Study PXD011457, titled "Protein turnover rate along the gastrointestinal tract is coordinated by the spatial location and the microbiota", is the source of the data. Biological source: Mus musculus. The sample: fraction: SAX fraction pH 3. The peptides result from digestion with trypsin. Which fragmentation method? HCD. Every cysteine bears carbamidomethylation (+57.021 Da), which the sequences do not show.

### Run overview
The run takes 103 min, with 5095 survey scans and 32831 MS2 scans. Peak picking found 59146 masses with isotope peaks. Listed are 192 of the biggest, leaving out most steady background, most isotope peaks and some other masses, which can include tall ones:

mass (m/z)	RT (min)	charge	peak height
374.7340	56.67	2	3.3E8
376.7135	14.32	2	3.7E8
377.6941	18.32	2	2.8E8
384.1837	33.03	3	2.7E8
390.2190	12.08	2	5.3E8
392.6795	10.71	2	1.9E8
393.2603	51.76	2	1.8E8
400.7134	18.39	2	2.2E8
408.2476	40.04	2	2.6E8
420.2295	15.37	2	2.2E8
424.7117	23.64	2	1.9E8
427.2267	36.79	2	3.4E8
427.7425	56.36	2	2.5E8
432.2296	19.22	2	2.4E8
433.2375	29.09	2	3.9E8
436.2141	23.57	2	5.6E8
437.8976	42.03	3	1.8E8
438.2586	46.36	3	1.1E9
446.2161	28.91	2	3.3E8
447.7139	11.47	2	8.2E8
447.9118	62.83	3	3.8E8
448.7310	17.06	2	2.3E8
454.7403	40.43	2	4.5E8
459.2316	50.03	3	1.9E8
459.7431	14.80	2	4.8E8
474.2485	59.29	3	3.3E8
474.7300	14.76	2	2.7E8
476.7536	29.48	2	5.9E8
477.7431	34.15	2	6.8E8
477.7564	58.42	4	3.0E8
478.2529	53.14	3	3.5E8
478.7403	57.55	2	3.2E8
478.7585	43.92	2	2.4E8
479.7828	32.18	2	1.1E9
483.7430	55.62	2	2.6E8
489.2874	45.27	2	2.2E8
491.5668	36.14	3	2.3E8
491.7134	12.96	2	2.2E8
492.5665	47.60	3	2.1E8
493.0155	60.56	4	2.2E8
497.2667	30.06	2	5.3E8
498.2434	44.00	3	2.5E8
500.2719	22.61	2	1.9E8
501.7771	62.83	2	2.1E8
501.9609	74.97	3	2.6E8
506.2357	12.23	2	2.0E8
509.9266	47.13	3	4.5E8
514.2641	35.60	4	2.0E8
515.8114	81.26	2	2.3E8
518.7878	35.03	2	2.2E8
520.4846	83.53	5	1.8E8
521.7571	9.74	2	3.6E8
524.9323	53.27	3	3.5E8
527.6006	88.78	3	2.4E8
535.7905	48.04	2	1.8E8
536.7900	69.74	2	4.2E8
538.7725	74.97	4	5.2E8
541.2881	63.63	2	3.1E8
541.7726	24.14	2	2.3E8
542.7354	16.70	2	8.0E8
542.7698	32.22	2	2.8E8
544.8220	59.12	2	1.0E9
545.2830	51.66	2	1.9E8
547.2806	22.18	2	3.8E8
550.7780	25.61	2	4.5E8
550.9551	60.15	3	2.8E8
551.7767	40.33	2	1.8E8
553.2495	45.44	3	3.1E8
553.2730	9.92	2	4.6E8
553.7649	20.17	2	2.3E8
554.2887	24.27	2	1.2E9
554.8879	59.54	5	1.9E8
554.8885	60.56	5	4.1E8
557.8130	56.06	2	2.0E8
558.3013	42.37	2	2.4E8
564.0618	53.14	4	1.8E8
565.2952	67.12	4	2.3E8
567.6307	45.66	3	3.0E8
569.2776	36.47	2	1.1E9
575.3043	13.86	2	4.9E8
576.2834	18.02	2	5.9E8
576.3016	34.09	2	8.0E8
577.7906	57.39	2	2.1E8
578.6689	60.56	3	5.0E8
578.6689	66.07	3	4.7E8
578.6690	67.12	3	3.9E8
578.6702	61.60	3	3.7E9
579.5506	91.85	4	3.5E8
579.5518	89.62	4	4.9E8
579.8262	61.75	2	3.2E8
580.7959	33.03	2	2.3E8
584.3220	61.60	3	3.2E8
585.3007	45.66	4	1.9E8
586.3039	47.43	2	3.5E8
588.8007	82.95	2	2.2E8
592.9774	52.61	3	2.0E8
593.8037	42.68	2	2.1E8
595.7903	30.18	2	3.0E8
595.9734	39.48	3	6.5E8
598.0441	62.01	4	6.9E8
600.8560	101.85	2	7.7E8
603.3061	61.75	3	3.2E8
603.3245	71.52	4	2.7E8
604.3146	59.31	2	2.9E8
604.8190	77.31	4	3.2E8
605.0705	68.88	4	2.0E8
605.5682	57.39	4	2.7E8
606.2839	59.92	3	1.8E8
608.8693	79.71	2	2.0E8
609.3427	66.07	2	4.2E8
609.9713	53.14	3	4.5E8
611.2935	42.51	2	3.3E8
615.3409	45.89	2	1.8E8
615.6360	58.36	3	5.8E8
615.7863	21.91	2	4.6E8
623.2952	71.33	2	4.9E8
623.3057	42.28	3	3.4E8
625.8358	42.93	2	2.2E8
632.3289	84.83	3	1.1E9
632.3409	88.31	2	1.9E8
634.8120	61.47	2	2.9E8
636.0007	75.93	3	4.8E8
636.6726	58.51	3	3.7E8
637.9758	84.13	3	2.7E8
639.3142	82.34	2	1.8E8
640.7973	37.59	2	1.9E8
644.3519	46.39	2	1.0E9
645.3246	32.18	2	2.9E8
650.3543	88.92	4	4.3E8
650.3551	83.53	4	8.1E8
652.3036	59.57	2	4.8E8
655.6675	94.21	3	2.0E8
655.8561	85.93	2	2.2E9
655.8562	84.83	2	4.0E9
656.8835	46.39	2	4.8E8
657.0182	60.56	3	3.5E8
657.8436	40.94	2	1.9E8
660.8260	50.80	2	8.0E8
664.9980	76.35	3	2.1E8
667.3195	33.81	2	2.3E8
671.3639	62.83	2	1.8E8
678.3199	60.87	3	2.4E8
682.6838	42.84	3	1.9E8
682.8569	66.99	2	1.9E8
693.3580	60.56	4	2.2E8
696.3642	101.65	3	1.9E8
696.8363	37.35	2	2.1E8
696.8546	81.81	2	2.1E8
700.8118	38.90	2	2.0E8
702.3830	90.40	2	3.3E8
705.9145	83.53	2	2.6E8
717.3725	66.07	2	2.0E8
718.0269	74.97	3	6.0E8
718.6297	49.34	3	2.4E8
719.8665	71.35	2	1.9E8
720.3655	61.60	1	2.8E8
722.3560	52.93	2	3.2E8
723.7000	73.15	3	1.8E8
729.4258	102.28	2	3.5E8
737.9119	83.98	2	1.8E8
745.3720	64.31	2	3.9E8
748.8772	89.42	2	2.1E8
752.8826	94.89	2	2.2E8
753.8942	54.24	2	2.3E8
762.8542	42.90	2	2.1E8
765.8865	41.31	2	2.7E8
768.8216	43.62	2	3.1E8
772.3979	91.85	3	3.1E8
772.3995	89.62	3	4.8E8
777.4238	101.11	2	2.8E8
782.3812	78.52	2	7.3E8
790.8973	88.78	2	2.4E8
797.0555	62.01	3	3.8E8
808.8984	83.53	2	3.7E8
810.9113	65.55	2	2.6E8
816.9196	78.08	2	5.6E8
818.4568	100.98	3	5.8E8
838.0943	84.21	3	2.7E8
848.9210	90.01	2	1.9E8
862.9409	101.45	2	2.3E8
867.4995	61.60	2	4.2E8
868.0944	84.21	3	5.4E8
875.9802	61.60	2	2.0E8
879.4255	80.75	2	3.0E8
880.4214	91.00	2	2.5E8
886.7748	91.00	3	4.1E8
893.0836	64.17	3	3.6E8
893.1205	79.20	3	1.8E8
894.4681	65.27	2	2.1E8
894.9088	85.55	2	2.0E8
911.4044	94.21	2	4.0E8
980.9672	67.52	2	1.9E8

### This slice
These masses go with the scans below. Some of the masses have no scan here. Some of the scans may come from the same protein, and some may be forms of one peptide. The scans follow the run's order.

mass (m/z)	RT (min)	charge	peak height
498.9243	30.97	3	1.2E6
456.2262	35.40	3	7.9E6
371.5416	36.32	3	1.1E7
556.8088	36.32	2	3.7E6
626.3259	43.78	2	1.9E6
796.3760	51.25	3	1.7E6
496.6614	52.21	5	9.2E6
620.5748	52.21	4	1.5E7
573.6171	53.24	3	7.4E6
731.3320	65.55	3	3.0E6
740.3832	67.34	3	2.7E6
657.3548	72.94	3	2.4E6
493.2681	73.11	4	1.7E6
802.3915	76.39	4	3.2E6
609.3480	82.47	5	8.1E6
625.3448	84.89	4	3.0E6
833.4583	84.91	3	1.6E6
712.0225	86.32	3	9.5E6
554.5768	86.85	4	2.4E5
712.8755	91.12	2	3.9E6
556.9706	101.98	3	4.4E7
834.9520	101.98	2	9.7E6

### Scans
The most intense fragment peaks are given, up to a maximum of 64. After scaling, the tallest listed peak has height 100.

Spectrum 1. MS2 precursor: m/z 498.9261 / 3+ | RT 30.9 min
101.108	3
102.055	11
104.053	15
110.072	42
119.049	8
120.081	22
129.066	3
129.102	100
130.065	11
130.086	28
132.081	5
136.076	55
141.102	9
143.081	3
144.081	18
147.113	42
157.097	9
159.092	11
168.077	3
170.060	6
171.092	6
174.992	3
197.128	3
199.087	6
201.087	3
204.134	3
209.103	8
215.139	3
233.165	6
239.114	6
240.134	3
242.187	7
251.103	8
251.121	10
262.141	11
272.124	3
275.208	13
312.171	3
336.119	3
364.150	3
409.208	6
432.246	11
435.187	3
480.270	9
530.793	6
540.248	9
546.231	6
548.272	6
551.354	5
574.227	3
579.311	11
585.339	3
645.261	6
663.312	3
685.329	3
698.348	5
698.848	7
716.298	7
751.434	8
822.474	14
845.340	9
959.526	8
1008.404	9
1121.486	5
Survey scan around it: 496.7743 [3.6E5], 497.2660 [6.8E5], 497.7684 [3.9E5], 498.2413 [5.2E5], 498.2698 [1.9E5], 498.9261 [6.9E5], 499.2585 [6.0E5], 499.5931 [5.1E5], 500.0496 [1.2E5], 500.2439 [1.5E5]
Fragment assignments:
y1+: 147.113
y2+: 275.208
y4+: 551.354
y6+: 751.434
y7+: 822.474
y8+: 959.526
y8++: 480.270
y9++: 530.793
y12++: 698.348
b2+: 157.097
b3+: 272.124
b4+: 435.187
y1-NH3+: 130.086
a2+: 129.102
int(AA): 143.081
int(AE): 201.087
int(HA): 209.103
int(TH): 239.114
int(LK): 242.187
int(GDY): 336.119
int(AEY): 364.150
imm K: 101.108
imm E: 102.055
imm H: 110.072
imm Y: 136.076
y12++ isotope: 698.848
Best match: VGDYTHAAEYLKK, probability 99%
Protein: mRNA cap guanine-N(7) methyltransferase (Rnmt, Q9D0L8)

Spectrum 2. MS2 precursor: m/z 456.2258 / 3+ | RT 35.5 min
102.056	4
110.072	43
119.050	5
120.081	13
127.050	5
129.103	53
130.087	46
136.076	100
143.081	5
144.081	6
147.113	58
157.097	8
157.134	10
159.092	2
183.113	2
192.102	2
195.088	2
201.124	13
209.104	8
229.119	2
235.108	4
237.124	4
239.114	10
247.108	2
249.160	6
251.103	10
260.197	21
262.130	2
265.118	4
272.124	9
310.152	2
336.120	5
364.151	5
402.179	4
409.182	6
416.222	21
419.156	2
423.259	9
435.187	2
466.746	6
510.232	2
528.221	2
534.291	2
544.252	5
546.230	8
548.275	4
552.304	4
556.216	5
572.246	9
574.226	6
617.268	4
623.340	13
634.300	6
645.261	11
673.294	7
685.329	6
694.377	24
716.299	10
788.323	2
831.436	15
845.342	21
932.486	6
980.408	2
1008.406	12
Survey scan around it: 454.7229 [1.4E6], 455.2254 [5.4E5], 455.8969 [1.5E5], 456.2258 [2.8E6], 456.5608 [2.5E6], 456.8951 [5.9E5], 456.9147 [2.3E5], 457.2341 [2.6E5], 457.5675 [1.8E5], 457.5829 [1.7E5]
Against scan 1, the neutral mass is about 128.10 Da lighter. Recurring here: scan 1's b2+, b3+, b4+ and y1+. Moved by the same mass, divided by the ion's charge: that scan's y4+ to 423.259 (y3+ here), y6+ to 623.340 (y5+ here), y7+ to 694.377 (y6+ here), y8+ to 831.436 (y7+ here), y8++ to 416.222 (y7++ here).
Fragment assignments:
y1+: 147.113
y2+: 260.197
y3+: 423.259
y4+: 552.304
y5+: 623.340
y6+: 694.377
y7+: 831.436
y7++: 416.222
y8+: 932.486
y8++: 466.746
y9++: 548.275
y11++: 634.300
b2+: 157.097
b3+: 272.124
b4+: 435.187
b6+: 673.294
y1-NH3+: 130.087
y4-H2O+: 534.291
a2+: 129.103
int(AA): 143.081
int(HA): 209.104
int(YT-CO): 237.124
int(TH): 239.114
int(YT-H2O): 247.108
int(YT): 265.118
int(THA): 310.152
int(GDY): 336.120
int(AEY): 364.151
int(YTH): 402.179
int(HAAE): 409.182
imm E: 102.056
imm H: 110.072
imm Y: 136.076
Best match: VGDYTHAAEYLK, probability 99%
Protein: mRNA cap guanine-N(7) methyltransferase (Rnmt, Q9D0L8)

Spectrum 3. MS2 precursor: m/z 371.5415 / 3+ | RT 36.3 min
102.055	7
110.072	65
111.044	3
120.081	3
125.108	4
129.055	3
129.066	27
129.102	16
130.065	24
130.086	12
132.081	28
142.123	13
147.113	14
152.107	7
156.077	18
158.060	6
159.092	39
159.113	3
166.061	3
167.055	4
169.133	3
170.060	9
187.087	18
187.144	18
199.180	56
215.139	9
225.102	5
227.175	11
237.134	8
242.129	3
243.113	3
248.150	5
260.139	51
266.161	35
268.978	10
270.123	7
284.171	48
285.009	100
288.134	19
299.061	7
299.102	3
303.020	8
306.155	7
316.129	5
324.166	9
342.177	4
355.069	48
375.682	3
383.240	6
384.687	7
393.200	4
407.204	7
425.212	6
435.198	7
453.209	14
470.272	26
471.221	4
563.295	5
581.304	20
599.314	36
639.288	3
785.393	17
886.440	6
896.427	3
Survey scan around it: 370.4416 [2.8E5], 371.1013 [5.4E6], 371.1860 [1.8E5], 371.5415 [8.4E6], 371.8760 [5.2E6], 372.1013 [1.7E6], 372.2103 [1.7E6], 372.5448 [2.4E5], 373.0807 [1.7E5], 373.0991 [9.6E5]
Fragment assignments:
y1+: 147.113
y2+: 284.171
y3+: 383.240
y4+: 470.272
y5+: 599.314
y6+: 785.393
y6++: 393.200
y7+: 886.440
b2+: 227.175
y1-H2O+: 129.102
y1-NH3+: 130.086
y2-H2O+: 266.161
y5-H2O+: 581.304
y6-NH3++: 384.687
a2+: 199.180
int(SVH-H2O): 306.155
int(SVH): 324.166
int(ESVH): 453.209
imm E: 102.055
imm H: 110.072
imm W: 159.092
Best match: LLTWESVHK, probability 99%
Protein: Transient receptor potential cation channel subfamily M member 4 (Trpm4, Q7TN37)

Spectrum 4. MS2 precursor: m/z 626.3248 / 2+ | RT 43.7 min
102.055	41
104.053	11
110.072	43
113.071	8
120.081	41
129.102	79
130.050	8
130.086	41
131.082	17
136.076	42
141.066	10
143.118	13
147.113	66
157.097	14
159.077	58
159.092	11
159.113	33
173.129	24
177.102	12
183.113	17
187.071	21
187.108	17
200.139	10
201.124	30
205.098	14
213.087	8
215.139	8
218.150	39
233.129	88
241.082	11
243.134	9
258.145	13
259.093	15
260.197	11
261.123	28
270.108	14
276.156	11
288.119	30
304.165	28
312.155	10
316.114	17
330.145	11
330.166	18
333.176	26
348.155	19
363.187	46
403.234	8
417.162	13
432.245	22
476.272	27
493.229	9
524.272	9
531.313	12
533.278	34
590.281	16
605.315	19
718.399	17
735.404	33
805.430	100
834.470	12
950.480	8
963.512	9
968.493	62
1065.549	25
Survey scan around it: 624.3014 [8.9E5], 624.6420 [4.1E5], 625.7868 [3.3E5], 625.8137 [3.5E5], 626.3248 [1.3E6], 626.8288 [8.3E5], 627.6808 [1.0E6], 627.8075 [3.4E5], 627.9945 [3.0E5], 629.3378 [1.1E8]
Fragment assignments:
y1+: 147.113
y2+: 276.156
y3+: 363.187
y4+: 476.272
y5+: 605.315
y6+: 718.399
y7+: 805.430
y8+: 968.493
y9+: 1065.549
y9++: 533.278
b2+: 187.108
y1-H2O+: 129.102
y1-NH3+: 130.086
y2-H2O+: 258.145
y8-H2O+: 950.480
y9-H2O++: 524.272
a2+: 159.113
int(SLE-H2O): 312.155
int(SPY-H2O): 330.145
int(SLE): 330.166
int(SPY): 348.155
int(YSLE): 493.229
int(PYSLE): 590.281
imm E: 102.055
imm Y: 136.076
Best match: VSPYSLEISEK, probability 99%
Protein: tRNA endonuclease ANKZF1 (Ankzf1, Q80UU1)

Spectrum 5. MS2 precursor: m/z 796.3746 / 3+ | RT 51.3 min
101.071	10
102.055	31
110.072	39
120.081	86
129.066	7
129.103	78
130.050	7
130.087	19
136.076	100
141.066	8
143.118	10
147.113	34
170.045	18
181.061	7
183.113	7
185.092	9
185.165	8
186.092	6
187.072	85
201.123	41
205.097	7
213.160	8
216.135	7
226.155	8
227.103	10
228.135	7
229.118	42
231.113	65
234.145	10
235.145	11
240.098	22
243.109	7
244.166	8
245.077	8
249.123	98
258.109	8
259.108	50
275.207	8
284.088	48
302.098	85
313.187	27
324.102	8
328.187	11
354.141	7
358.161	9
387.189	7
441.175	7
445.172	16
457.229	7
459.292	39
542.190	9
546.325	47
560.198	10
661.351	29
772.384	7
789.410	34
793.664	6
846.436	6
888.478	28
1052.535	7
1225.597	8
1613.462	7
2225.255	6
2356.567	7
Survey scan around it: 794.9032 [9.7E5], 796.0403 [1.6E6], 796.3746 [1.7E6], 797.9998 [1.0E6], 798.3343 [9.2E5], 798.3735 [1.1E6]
Fragment assignments:
y1+: 147.113
y2+: 275.207
y4+: 459.292
y5+: 546.325
y6+: 661.351
y7+: 789.410
y8+: 888.478
y11+: 1225.597
y1-H2O+: 129.103
y1-NH3+: 130.087
y7-NH3+: 772.384
b2-H2O+: 259.108
b4-H2O+: 445.172
b5-H2O+: 560.198
a1+: 102.055
a2+: 249.123
int(SP): 185.092
int(LV-CO): 185.165
int(GE): 187.072
int(DL-CO): 201.123
int(FG): 205.097
int(LV): 213.160
int(SK): 216.135
int(VQ): 228.135
int(DL): 229.118
int(EQ-H2O): 240.098
int(QN): 243.109
int(ED): 245.077
int(EQ): 258.109
int(GED-H2O): 284.088
int(GED): 302.098
int(PSK): 313.187
int(DLV): 328.187
int(EDL): 358.161
int(EDLV): 457.229
imm Q: 101.071
imm F: 120.081
imm Y: 136.076
Best match: EFGEDLVEQNSSYVQDSPSKK picked at isotope +1, probability 90%
Protein: mRNA cap guanine-N(7) methyltransferase (Rnmt, Q9D0L8)

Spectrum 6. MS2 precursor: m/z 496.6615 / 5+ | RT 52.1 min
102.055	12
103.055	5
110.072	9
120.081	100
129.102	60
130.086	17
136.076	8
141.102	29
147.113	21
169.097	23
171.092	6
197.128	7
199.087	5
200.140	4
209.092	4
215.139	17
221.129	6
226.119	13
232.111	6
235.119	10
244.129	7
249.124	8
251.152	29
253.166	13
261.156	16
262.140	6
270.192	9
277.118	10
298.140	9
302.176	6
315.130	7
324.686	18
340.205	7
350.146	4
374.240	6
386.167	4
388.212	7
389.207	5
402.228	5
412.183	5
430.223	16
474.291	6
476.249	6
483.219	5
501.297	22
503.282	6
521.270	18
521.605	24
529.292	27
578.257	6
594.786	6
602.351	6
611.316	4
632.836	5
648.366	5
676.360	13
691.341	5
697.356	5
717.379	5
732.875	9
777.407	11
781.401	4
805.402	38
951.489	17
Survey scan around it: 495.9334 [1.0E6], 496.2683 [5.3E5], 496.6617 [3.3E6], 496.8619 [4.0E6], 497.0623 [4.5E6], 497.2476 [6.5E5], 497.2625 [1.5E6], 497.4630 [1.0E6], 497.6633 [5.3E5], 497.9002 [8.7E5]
Fragment assignments:
y1+: 147.113
y2+: 261.156
y3+: 374.240
y4+: 503.282
y5+: 602.351
y6+: 717.379
y8+: 951.489
y8++: 476.249
y11++: 632.836
y12++: 697.356
y13++: 732.875
y14++: 781.401
y14+++: 521.270
b2+: 270.192
b3+: 430.223
b4+: 529.292
b5+: 676.360
b6+: 805.402
y1-H2O+: 129.102
y1-NH3+: 130.086
y2-NH3+: 244.129
b2-NH3+: 253.166
a3+: 402.228
a4+: 501.297
a5+: 648.366
a6+: 777.407
int(PA-CO): 141.102
int(PA): 169.097
int(AK): 200.140
int(PH): 235.119
int(FE-CO): 249.124
int(FE): 277.118
int(PAE): 298.140
int(AEN): 315.130
int(PHD): 350.146
int(AENA): 386.167
int(PAEN): 412.183
int(PAENA): 483.219
int(PHDVE): 578.257
int(PAENAK): 611.316
int(PHDVEI): 691.341
imm E: 102.055
imm H: 110.072
imm F: 120.081
y14+++ isotope: 521.605
Best match: LRCVFELPAENAKPHDVEINK, probability 99%
Protein: Vesicle-associated membrane protein-associated protein B (Vapb, Q9QY76)

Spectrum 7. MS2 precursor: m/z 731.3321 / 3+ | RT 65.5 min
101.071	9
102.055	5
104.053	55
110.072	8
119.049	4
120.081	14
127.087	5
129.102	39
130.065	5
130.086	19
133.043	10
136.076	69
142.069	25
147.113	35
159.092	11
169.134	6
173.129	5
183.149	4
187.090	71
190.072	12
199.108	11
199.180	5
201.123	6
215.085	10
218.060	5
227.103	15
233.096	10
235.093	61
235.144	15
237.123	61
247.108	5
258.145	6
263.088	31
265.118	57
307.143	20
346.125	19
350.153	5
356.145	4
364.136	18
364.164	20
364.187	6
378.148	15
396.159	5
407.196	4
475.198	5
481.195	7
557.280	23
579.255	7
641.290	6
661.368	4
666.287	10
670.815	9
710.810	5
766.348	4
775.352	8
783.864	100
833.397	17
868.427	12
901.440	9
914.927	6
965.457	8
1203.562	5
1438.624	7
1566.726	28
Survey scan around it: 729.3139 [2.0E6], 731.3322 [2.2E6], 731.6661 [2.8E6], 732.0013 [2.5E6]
Fragment assignments:
y1+: 147.113
y2+: 307.143
y3+: 364.164
y5+: 579.255
y6+: 666.287
y11++: 670.815
y13+: 1566.726
y13++: 783.864
y14++: 833.397
y16++: 965.457
b2+: 263.088
b3+: 364.136
y1-H2O+: 129.102
y1-NH3+: 130.086
y4-NH3+: 475.198
y13-NH3++: 775.352
b3-H2O+: 346.125
a2+: 235.093
int(PE-CO): 199.108
int(MT-H2O): 215.085
int(GC): 218.060
int(PE): 227.103
int(MT): 233.096
int(TY-CO): 237.123
int(TY-H2O): 247.108
int(TY): 265.118
int(PEE): 356.145
int(TYV): 364.187
int(MTY-H2O): 378.148
int(MTY): 396.159
int(PEEER): 641.290
imm Q: 101.071
imm E: 102.055
imm M: 104.053
imm F: 120.081
imm C(cam): 133.043
imm Y: 136.076
Best match: MMTYVPEEERLFSSQGCK, probability 99%
Protein: Torsin-3A (Tor3a, Q9ER38)

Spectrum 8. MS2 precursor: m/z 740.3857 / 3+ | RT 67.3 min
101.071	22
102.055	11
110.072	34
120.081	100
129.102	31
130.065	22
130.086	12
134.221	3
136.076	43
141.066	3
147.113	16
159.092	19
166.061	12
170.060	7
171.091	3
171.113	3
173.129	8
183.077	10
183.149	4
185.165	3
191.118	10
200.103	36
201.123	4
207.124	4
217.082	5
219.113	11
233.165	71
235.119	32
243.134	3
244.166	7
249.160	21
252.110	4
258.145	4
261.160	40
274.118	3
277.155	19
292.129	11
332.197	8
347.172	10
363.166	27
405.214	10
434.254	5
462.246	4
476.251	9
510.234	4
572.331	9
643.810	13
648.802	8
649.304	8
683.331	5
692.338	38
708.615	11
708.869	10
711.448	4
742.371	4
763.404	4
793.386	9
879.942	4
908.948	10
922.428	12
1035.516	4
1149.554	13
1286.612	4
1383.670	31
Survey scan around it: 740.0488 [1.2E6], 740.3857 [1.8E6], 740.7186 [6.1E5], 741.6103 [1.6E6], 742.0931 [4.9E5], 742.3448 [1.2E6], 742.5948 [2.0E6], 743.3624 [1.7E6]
Fragment assignments:
y1+: 147.113
y3+: 434.254
y5+: 692.338
y6+: 793.386
y7+: 922.428
y8+: 1035.516
y9+: 1149.554
y10+: 1286.612
y10++: 643.810
y11+: 1383.670
y14++: 879.942
b2+: 261.160
b3+: 332.197
y1-H2O+: 129.102
y1-NH3+: 130.086
y11-H2O++: 683.331
a2+: 233.165
int(FA-CO): 191.118
int(AQ): 200.103
int(PH-CO): 207.124
int(FA): 219.113
int(PH): 235.119
int(LE): 243.134
int(YL-CO): 249.160
int(HN): 252.110
int(YL): 277.155
int(QY): 292.129
int(FAQ): 347.172
int(AQY): 363.166
int(QYL): 405.214
int(PHNL): 462.246
int(AQYL): 476.251
int(FAQY): 510.234
imm Q: 101.071
imm E: 102.055
imm H: 110.072
imm F: 120.081
imm Y: 136.076
Best match: IFAQYLVPHNLETEERMK picked at isotope +1, probability 99%
Protein: Sister chromatid cohesion protein PDS5 homolog A (Pds5a, Q6A026)

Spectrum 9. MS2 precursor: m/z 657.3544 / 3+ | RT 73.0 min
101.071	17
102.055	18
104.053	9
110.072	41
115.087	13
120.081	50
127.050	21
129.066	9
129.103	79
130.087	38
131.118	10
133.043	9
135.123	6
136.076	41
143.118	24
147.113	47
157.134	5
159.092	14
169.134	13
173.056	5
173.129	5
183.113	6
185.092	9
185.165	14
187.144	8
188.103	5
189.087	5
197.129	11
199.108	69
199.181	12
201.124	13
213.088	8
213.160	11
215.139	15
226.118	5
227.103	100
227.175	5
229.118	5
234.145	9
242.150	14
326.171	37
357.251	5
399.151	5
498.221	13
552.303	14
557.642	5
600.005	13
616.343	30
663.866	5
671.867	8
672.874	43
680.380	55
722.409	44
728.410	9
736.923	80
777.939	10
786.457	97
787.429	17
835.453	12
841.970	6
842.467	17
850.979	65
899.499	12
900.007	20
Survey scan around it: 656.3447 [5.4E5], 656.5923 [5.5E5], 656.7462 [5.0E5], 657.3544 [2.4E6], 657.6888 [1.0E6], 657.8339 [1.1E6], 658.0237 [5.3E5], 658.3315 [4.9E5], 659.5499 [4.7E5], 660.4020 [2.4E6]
Fragment assignments:
y1+: 147.113
y11++: 680.380
y12++: 736.923
y13++: 786.457
y14++: 850.979
y15++: 899.499
y15+++: 600.005
b2+: 173.056
b4+: 399.151
b5+: 498.221
y1-H2O+: 129.103
y1-NH3+: 130.087
y11-NH3++: 671.867
y12-NH3++: 728.410
y13-NH3++: 777.939
y14-H2O++: 841.970
y14-NH3++: 842.467
int(PEV): 326.171
imm Q: 101.071
imm E: 102.055
imm M: 104.053
y15++ isotope: 900.007
Best match: GDPEVLQAQVERIMTRK, probability 90%
Protein: Transient receptor potential cation channel subfamily M member 4 (Trpm4, Q7TN37)

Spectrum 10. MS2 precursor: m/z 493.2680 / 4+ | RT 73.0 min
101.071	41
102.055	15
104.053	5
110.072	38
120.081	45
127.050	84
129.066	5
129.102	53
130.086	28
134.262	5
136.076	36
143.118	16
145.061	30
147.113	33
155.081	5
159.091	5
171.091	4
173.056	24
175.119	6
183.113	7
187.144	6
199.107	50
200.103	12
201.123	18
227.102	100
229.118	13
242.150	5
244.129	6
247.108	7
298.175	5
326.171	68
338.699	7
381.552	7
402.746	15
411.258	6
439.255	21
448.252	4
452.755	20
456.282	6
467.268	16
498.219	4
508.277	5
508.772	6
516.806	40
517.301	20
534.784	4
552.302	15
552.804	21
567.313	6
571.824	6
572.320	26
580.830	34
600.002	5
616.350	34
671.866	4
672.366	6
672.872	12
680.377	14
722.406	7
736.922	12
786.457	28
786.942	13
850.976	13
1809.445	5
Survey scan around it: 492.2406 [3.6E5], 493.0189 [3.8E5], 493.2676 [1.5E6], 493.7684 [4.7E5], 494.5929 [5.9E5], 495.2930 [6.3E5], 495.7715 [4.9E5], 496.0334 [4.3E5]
Same neutral mass as scan 9, in a different charge state and at about the same time. Shared peaks include scan 9's b2+, b5+, y1+, y11++, y12++, y13++, y14++ and y15+++.
Fragment assignments:
y1+: 147.113
y6++: 402.746
y7++: 467.268
y8++: 516.806
y9++: 580.830
y10++: 616.350
y11++: 680.377
y12++: 736.922
y13++: 786.457
y14++: 850.976
y15+++: 600.002
b2+: 173.056
b5+: 498.219
y1-H2O+: 129.102
y1-NH3+: 130.086
y9-H2O++: 571.824
y9-NH3++: 572.320
y11-NH3++: 671.866
a2+: 145.061
int(PEV): 326.171
int(PEVL): 439.255
int(PEVLQ): 567.313
imm Q: 101.071
imm E: 102.055
imm M: 104.053
y11-NH3++ isotope: 672.366
Best match: GDPEVLQAQVERIMTRK, probability 99%
Protein: Transient receptor potential cation channel subfamily M member 4 (Trpm4, Q7TN37)

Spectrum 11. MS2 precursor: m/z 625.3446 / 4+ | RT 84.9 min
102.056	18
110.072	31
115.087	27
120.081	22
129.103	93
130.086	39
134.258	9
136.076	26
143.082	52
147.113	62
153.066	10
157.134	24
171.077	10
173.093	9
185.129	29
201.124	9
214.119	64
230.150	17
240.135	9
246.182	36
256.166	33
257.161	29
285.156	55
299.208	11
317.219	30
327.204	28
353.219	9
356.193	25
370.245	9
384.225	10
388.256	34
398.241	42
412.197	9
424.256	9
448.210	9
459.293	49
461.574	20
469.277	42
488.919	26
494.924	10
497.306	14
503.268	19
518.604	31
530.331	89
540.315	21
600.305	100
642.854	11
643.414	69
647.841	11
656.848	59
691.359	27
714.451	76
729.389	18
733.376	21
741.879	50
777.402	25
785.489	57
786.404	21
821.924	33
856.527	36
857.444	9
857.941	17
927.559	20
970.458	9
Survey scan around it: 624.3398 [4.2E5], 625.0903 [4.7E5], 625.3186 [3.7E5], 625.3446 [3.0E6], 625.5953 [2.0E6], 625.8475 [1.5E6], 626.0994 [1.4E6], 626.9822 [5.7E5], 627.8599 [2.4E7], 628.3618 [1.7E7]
Fragment assignments:
y1+: 147.113
y2+: 246.182
y3+: 317.219
y4+: 388.256
y5+: 459.293
y6+: 530.331
y7+: 643.414
y8+: 714.451
y9+: 785.489
y10+: 856.527
y11+: 927.559
b2+: 230.150
b6+: 729.389
b11++: 600.305
b12++: 656.848
b15++: 786.404
b16++: 821.924
b17++: 857.444
y1-H2O+: 129.103
y1-NH3+: 130.086
y3-H2O+: 299.208
y4-H2O+: 370.245
b6-H2O++: 356.193
b12-H2O++: 647.841
b13-H2O++: 691.359
b14-H2O++: 741.879
b15-H2O++: 777.402
int(AA-CO): 115.087
int(AA): 143.082
int(AL-CO): 157.134
int(TA): 173.093
int(AL): 185.129
int(LS): 201.124
int(AAA): 214.119
int(AAL): 256.166
int(GNL): 285.156
int(AAAL): 327.204
imm E: 102.056
b17++ isotope: 857.941
Best match: TKVERDIGEGNLSTAAAAALAAAAVK, probability 99%
Protein: SWI/SNF complex subunit SMARCC2 (Smarcc2, Q6PDG5)

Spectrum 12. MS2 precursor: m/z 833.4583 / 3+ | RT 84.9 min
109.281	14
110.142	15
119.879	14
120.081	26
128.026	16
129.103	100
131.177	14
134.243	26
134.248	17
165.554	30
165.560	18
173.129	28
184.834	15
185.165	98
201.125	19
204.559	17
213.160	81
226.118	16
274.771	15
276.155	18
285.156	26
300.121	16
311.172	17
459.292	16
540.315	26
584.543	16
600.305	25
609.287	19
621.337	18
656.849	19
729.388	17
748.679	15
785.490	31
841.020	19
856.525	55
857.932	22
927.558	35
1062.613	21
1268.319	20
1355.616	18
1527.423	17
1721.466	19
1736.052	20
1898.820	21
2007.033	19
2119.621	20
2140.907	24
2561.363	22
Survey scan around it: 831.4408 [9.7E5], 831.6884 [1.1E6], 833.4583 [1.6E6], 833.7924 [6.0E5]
The same neutral mass as scan 11, in a different charge state and at about the same time. The peaks in common include scan 11's b6+, b11++, b12++, y5+, y9+, y10+ and y11+.
Fragment assignments:
y5+: 459.292
y9+: 785.490
y10+: 856.525
y11+: 927.558
b6+: 729.388
b11++: 600.305
b12++: 656.849
y1-H2O+: 129.103
Best match: TKVERDIGEGNLSTAAAAALAAAAVK, probability 90%
Protein: SWI/SNF complex subunit SMARCC2 (Smarcc2, Q6PDG5)

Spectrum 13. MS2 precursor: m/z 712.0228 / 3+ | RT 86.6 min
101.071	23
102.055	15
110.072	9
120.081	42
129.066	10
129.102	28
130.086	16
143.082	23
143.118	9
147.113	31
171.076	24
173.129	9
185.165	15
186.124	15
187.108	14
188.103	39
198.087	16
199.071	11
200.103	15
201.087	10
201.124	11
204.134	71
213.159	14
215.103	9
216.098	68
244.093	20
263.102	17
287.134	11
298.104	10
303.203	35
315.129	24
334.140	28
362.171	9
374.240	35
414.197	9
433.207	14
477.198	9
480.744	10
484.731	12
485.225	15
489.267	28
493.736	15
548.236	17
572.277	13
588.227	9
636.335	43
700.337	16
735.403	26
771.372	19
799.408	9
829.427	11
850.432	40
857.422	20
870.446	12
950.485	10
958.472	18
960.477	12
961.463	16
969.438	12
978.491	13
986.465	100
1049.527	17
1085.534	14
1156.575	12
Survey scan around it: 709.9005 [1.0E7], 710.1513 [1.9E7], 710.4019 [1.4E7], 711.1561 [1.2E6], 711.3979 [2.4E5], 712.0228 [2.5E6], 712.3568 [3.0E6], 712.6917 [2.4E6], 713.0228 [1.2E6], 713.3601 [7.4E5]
Fragment assignments:
y1+: 147.113
y2+: 204.134
y3+: 303.203
y4+: 374.240
y5+: 489.267
y6+: 636.335
y7+: 735.403
y8+: 850.432
y9+: 978.491
y10+: 1049.527
b2+: 216.098
b3+: 287.134
b9+: 857.422
b10+: 986.465
b10++: 493.736
b11+: 1085.534
b12+: 1156.575
b14++: 700.337
y1-H2O+: 129.102
y1-NH3+: 130.086
y2-H2O+: 186.124
y2-NH3+: 187.108
y9-H2O+: 960.477
y9-NH3+: 961.463
y9-H2O++: 480.744
b2-H2O+: 198.087
b2-NH3+: 199.071
b10-NH3+: 969.438
b10-H2O++: 484.731
b10-NH3++: 485.225
a2+: 188.103
a9+: 829.427
a10+: 958.472
int(AA): 143.082
int(AQ): 200.103
int(AE): 201.087
int(DV): 215.103
int(QD): 244.093
int(FD): 263.102
int(AQD): 315.129
int(FDA): 334.140
int(DVF): 362.171
int(VAQD): 414.197
int(VFDA): 433.207
int(DVFD): 477.198
imm Q: 101.071
imm E: 102.055
imm F: 120.081
Best match: NTAQGRSAAEVAQDVFDAVGK, probability 99%
Protein: Dehydrogenase/reductase SDR family member 7B (Dhrs7b, Q99J47)

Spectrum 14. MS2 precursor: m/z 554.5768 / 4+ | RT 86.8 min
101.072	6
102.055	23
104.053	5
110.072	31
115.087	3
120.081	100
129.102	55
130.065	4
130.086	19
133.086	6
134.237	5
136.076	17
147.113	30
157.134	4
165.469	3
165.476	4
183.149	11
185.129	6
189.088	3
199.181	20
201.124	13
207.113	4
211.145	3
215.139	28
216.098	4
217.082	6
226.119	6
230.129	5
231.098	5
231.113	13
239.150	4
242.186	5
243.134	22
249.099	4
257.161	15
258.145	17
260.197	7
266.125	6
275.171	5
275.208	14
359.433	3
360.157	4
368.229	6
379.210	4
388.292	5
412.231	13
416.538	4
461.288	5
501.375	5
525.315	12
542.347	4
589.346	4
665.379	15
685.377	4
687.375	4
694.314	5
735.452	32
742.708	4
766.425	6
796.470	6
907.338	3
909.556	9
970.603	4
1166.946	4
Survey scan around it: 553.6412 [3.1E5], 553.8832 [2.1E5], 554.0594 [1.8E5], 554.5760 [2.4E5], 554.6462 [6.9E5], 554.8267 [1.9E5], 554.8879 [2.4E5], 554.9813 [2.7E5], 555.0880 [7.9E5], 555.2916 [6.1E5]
Fragment assignments:
y1+: 147.113
y2+: 275.171
y3+: 412.231
y4+: 525.315
y6+: 735.452
y6++: 368.229
b2+: 243.134
y1-H2O+: 129.102
y1-NH3+: 130.086
y2-H2O+: 257.161
y2-NH3+: 258.145
a2+: 215.139
int(LHQ): 379.210
int(PILH): 461.288
int(PILHQ): 589.346
imm Q: 101.072
imm E: 102.055
imm H: 110.072
Best match: IETDLPQIRSTLIPILHQK, probability 90%
Protein: Sister chromatid cohesion protein PDS5 homolog A (Pds5a, Q6A026)

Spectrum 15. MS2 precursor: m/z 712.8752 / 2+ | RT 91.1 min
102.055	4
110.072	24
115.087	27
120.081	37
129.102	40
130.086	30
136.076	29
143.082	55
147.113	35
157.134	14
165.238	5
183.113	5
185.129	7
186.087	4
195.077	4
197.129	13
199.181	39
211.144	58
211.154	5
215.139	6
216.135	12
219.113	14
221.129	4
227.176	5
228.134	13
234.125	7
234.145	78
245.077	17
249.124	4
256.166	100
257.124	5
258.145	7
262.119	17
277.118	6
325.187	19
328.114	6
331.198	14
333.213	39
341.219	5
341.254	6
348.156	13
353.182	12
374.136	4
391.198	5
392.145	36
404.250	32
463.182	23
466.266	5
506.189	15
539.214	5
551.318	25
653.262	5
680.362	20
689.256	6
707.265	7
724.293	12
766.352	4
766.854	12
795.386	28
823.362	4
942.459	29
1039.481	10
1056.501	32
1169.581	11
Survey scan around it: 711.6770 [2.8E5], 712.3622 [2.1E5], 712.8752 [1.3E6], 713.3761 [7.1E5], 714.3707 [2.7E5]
Fragment assignments:
y1+: 147.113
y2+: 234.145
y3+: 333.213
y4+: 404.250
y5+: 551.318
y6+: 680.362
y7+: 795.386
y8+: 942.459
y9+: 1056.501
y10+: 1169.581
b2+: 143.082
b3+: 256.166
y1-H2O+: 129.102
y1-NH3+: 130.086
y2-H2O+: 216.135
y9-NH3+: 1039.481
b5-NH3+: 466.266
a2+: 115.087
int(AL-CO): 157.134
int(AL): 185.129
int(LL-CO): 199.181
int(FA): 219.113
int(LL): 227.176
int(LN): 228.134
int(NF-CO): 234.125
int(DE): 245.077
int(EF-CO): 249.124
int(AVS): 258.145
int(NF): 262.119
int(EF): 277.118
int(LLN): 341.219
int(EFA): 348.156
int(FDE-H2O): 374.136
int(FDE): 392.145
int(DEFA): 463.182
int(NFDE): 506.189
int(FDEF): 539.214
imm E: 102.055
imm F: 120.081
Best match: AALLNFDEFAVSK, probability 99%
Protein: FH1/FH2 domain-containing protein 1 (Fhod1, Q6P9Q4)

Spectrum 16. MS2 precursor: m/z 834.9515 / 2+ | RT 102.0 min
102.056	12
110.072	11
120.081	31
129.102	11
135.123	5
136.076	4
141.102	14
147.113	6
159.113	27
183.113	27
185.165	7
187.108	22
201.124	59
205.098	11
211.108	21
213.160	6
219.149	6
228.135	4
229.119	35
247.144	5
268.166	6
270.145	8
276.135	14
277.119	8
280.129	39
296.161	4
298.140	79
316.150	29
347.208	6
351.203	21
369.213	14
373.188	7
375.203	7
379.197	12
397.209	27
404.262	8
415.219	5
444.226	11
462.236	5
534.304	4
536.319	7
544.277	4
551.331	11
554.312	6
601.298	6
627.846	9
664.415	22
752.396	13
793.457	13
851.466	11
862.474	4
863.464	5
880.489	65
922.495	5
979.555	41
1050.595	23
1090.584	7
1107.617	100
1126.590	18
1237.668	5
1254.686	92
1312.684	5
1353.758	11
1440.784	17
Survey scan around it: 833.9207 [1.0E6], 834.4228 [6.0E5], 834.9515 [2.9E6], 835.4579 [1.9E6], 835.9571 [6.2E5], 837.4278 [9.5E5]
Fragment assignments:
y1+: 147.113
y3+: 404.262
y4+: 551.331
y5+: 664.415
y6+: 793.457
y7+: 880.489
y8+: 979.555
y9+: 1050.595
y10+: 1107.617
y10++: 554.312
y11+: 1254.686
y11++: 627.846
y12+: 1353.758
y13+: 1440.784
b2+: 229.119
b3+: 316.150
b4+: 415.219
y1-H2O+: 129.102
y4-NH3+: 534.304
y7-H2O+: 862.474
y7-NH3+: 863.464
y10-NH3+: 1090.584
y11-NH3+: 1237.668
b2-H2O+: 211.108
b3-H2O+: 298.140
b4-H2O+: 397.209
b5-H2O+: 544.277
b6-H2O+: 601.298
a1+: 102.056
a2+: 201.124
int(VS-CO): 159.113
int(VS): 187.108
int(FG): 205.098
int(VF-CO): 219.149
int(GAV): 228.135
int(VF): 247.144
int(FGA): 276.135
int(VFGA): 375.203
imm F: 120.081
Best match: EVSVFGAVSELFTRK, probability 99%
Protein: Hydroxymethylglutaryl-CoA lyase, mitochondrial (Hmgcl, P38060)

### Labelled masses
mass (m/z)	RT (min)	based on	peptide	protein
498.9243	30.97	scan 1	VGDYTHAAEYLKK	Rnmt
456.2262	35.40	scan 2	VGDYTHAAEYLK	Rnmt
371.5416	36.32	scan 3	LLTWESVHK	Trpm4
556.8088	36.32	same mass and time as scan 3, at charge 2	LLTWESVHK	Trpm4
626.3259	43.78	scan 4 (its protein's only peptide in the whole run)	VSPYSLEISEK	Ankzf1 (rests on one peptide)
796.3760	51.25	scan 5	EFGEDLVEQNSSYVQDSPSKK picked at isotope +1	Rnmt
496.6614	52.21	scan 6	LRCVFELPAENAKPHDVEINK	Vapb
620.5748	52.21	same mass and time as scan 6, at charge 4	LRCVFELPAENAKPHDVEINK	Vapb
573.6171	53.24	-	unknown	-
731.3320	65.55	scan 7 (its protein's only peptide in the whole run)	MMTYVPEEERLFSSQGCK	Tor3a (rests on one peptide)
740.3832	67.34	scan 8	IFAQYLVPHNLETEERMK picked at isotope +1	Pds5a
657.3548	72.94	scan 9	GDPEVLQAQVERIMTRK	Trpm4
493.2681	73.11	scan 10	GDPEVLQAQVERIMTRK	Trpm4
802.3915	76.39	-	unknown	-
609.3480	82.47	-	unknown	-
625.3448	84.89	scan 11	TKVERDIGEGNLSTAAAAALAAAAVK	Smarcc2
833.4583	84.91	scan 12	TKVERDIGEGNLSTAAAAALAAAAVK	Smarcc2
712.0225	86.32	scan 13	NTAQGRSAAEVAQDVFDAVGK	Dhrs7b
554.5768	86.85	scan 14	IETDLPQIRSTLIPILHQK	Pds5a
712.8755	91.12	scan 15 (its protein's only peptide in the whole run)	AALLNFDEFAVSK	Fhod1 (rests on one peptide)
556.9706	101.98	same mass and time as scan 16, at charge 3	EVSVFGAVSELFTRK	Hmgcl
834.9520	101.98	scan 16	EVSVFGAVSELFTRK	Hmgcl

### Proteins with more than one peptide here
- Scans 1, 2 and 5: 3 peptides of mRNA cap guanine-N(7) methyltransferase (Rnmt, Q9D0L8). These scans cover residues 48-68 and 423-435 of its 465 residues.
- Scans 3, 9 and 10: 2 peptides of Transient receptor potential cation channel subfamily M member 4 (Trpm4, Q7TN37). These scans cover residues 343-359 and 1120-1128 of its 1213 residues.
- Scans 8 and 14: 2 peptides of Sister chromatid cohesion protein PDS5 homolog A (Pds5a, Q6A026). These scans cover residues 467-484 and 708-726 of its 1332 residues.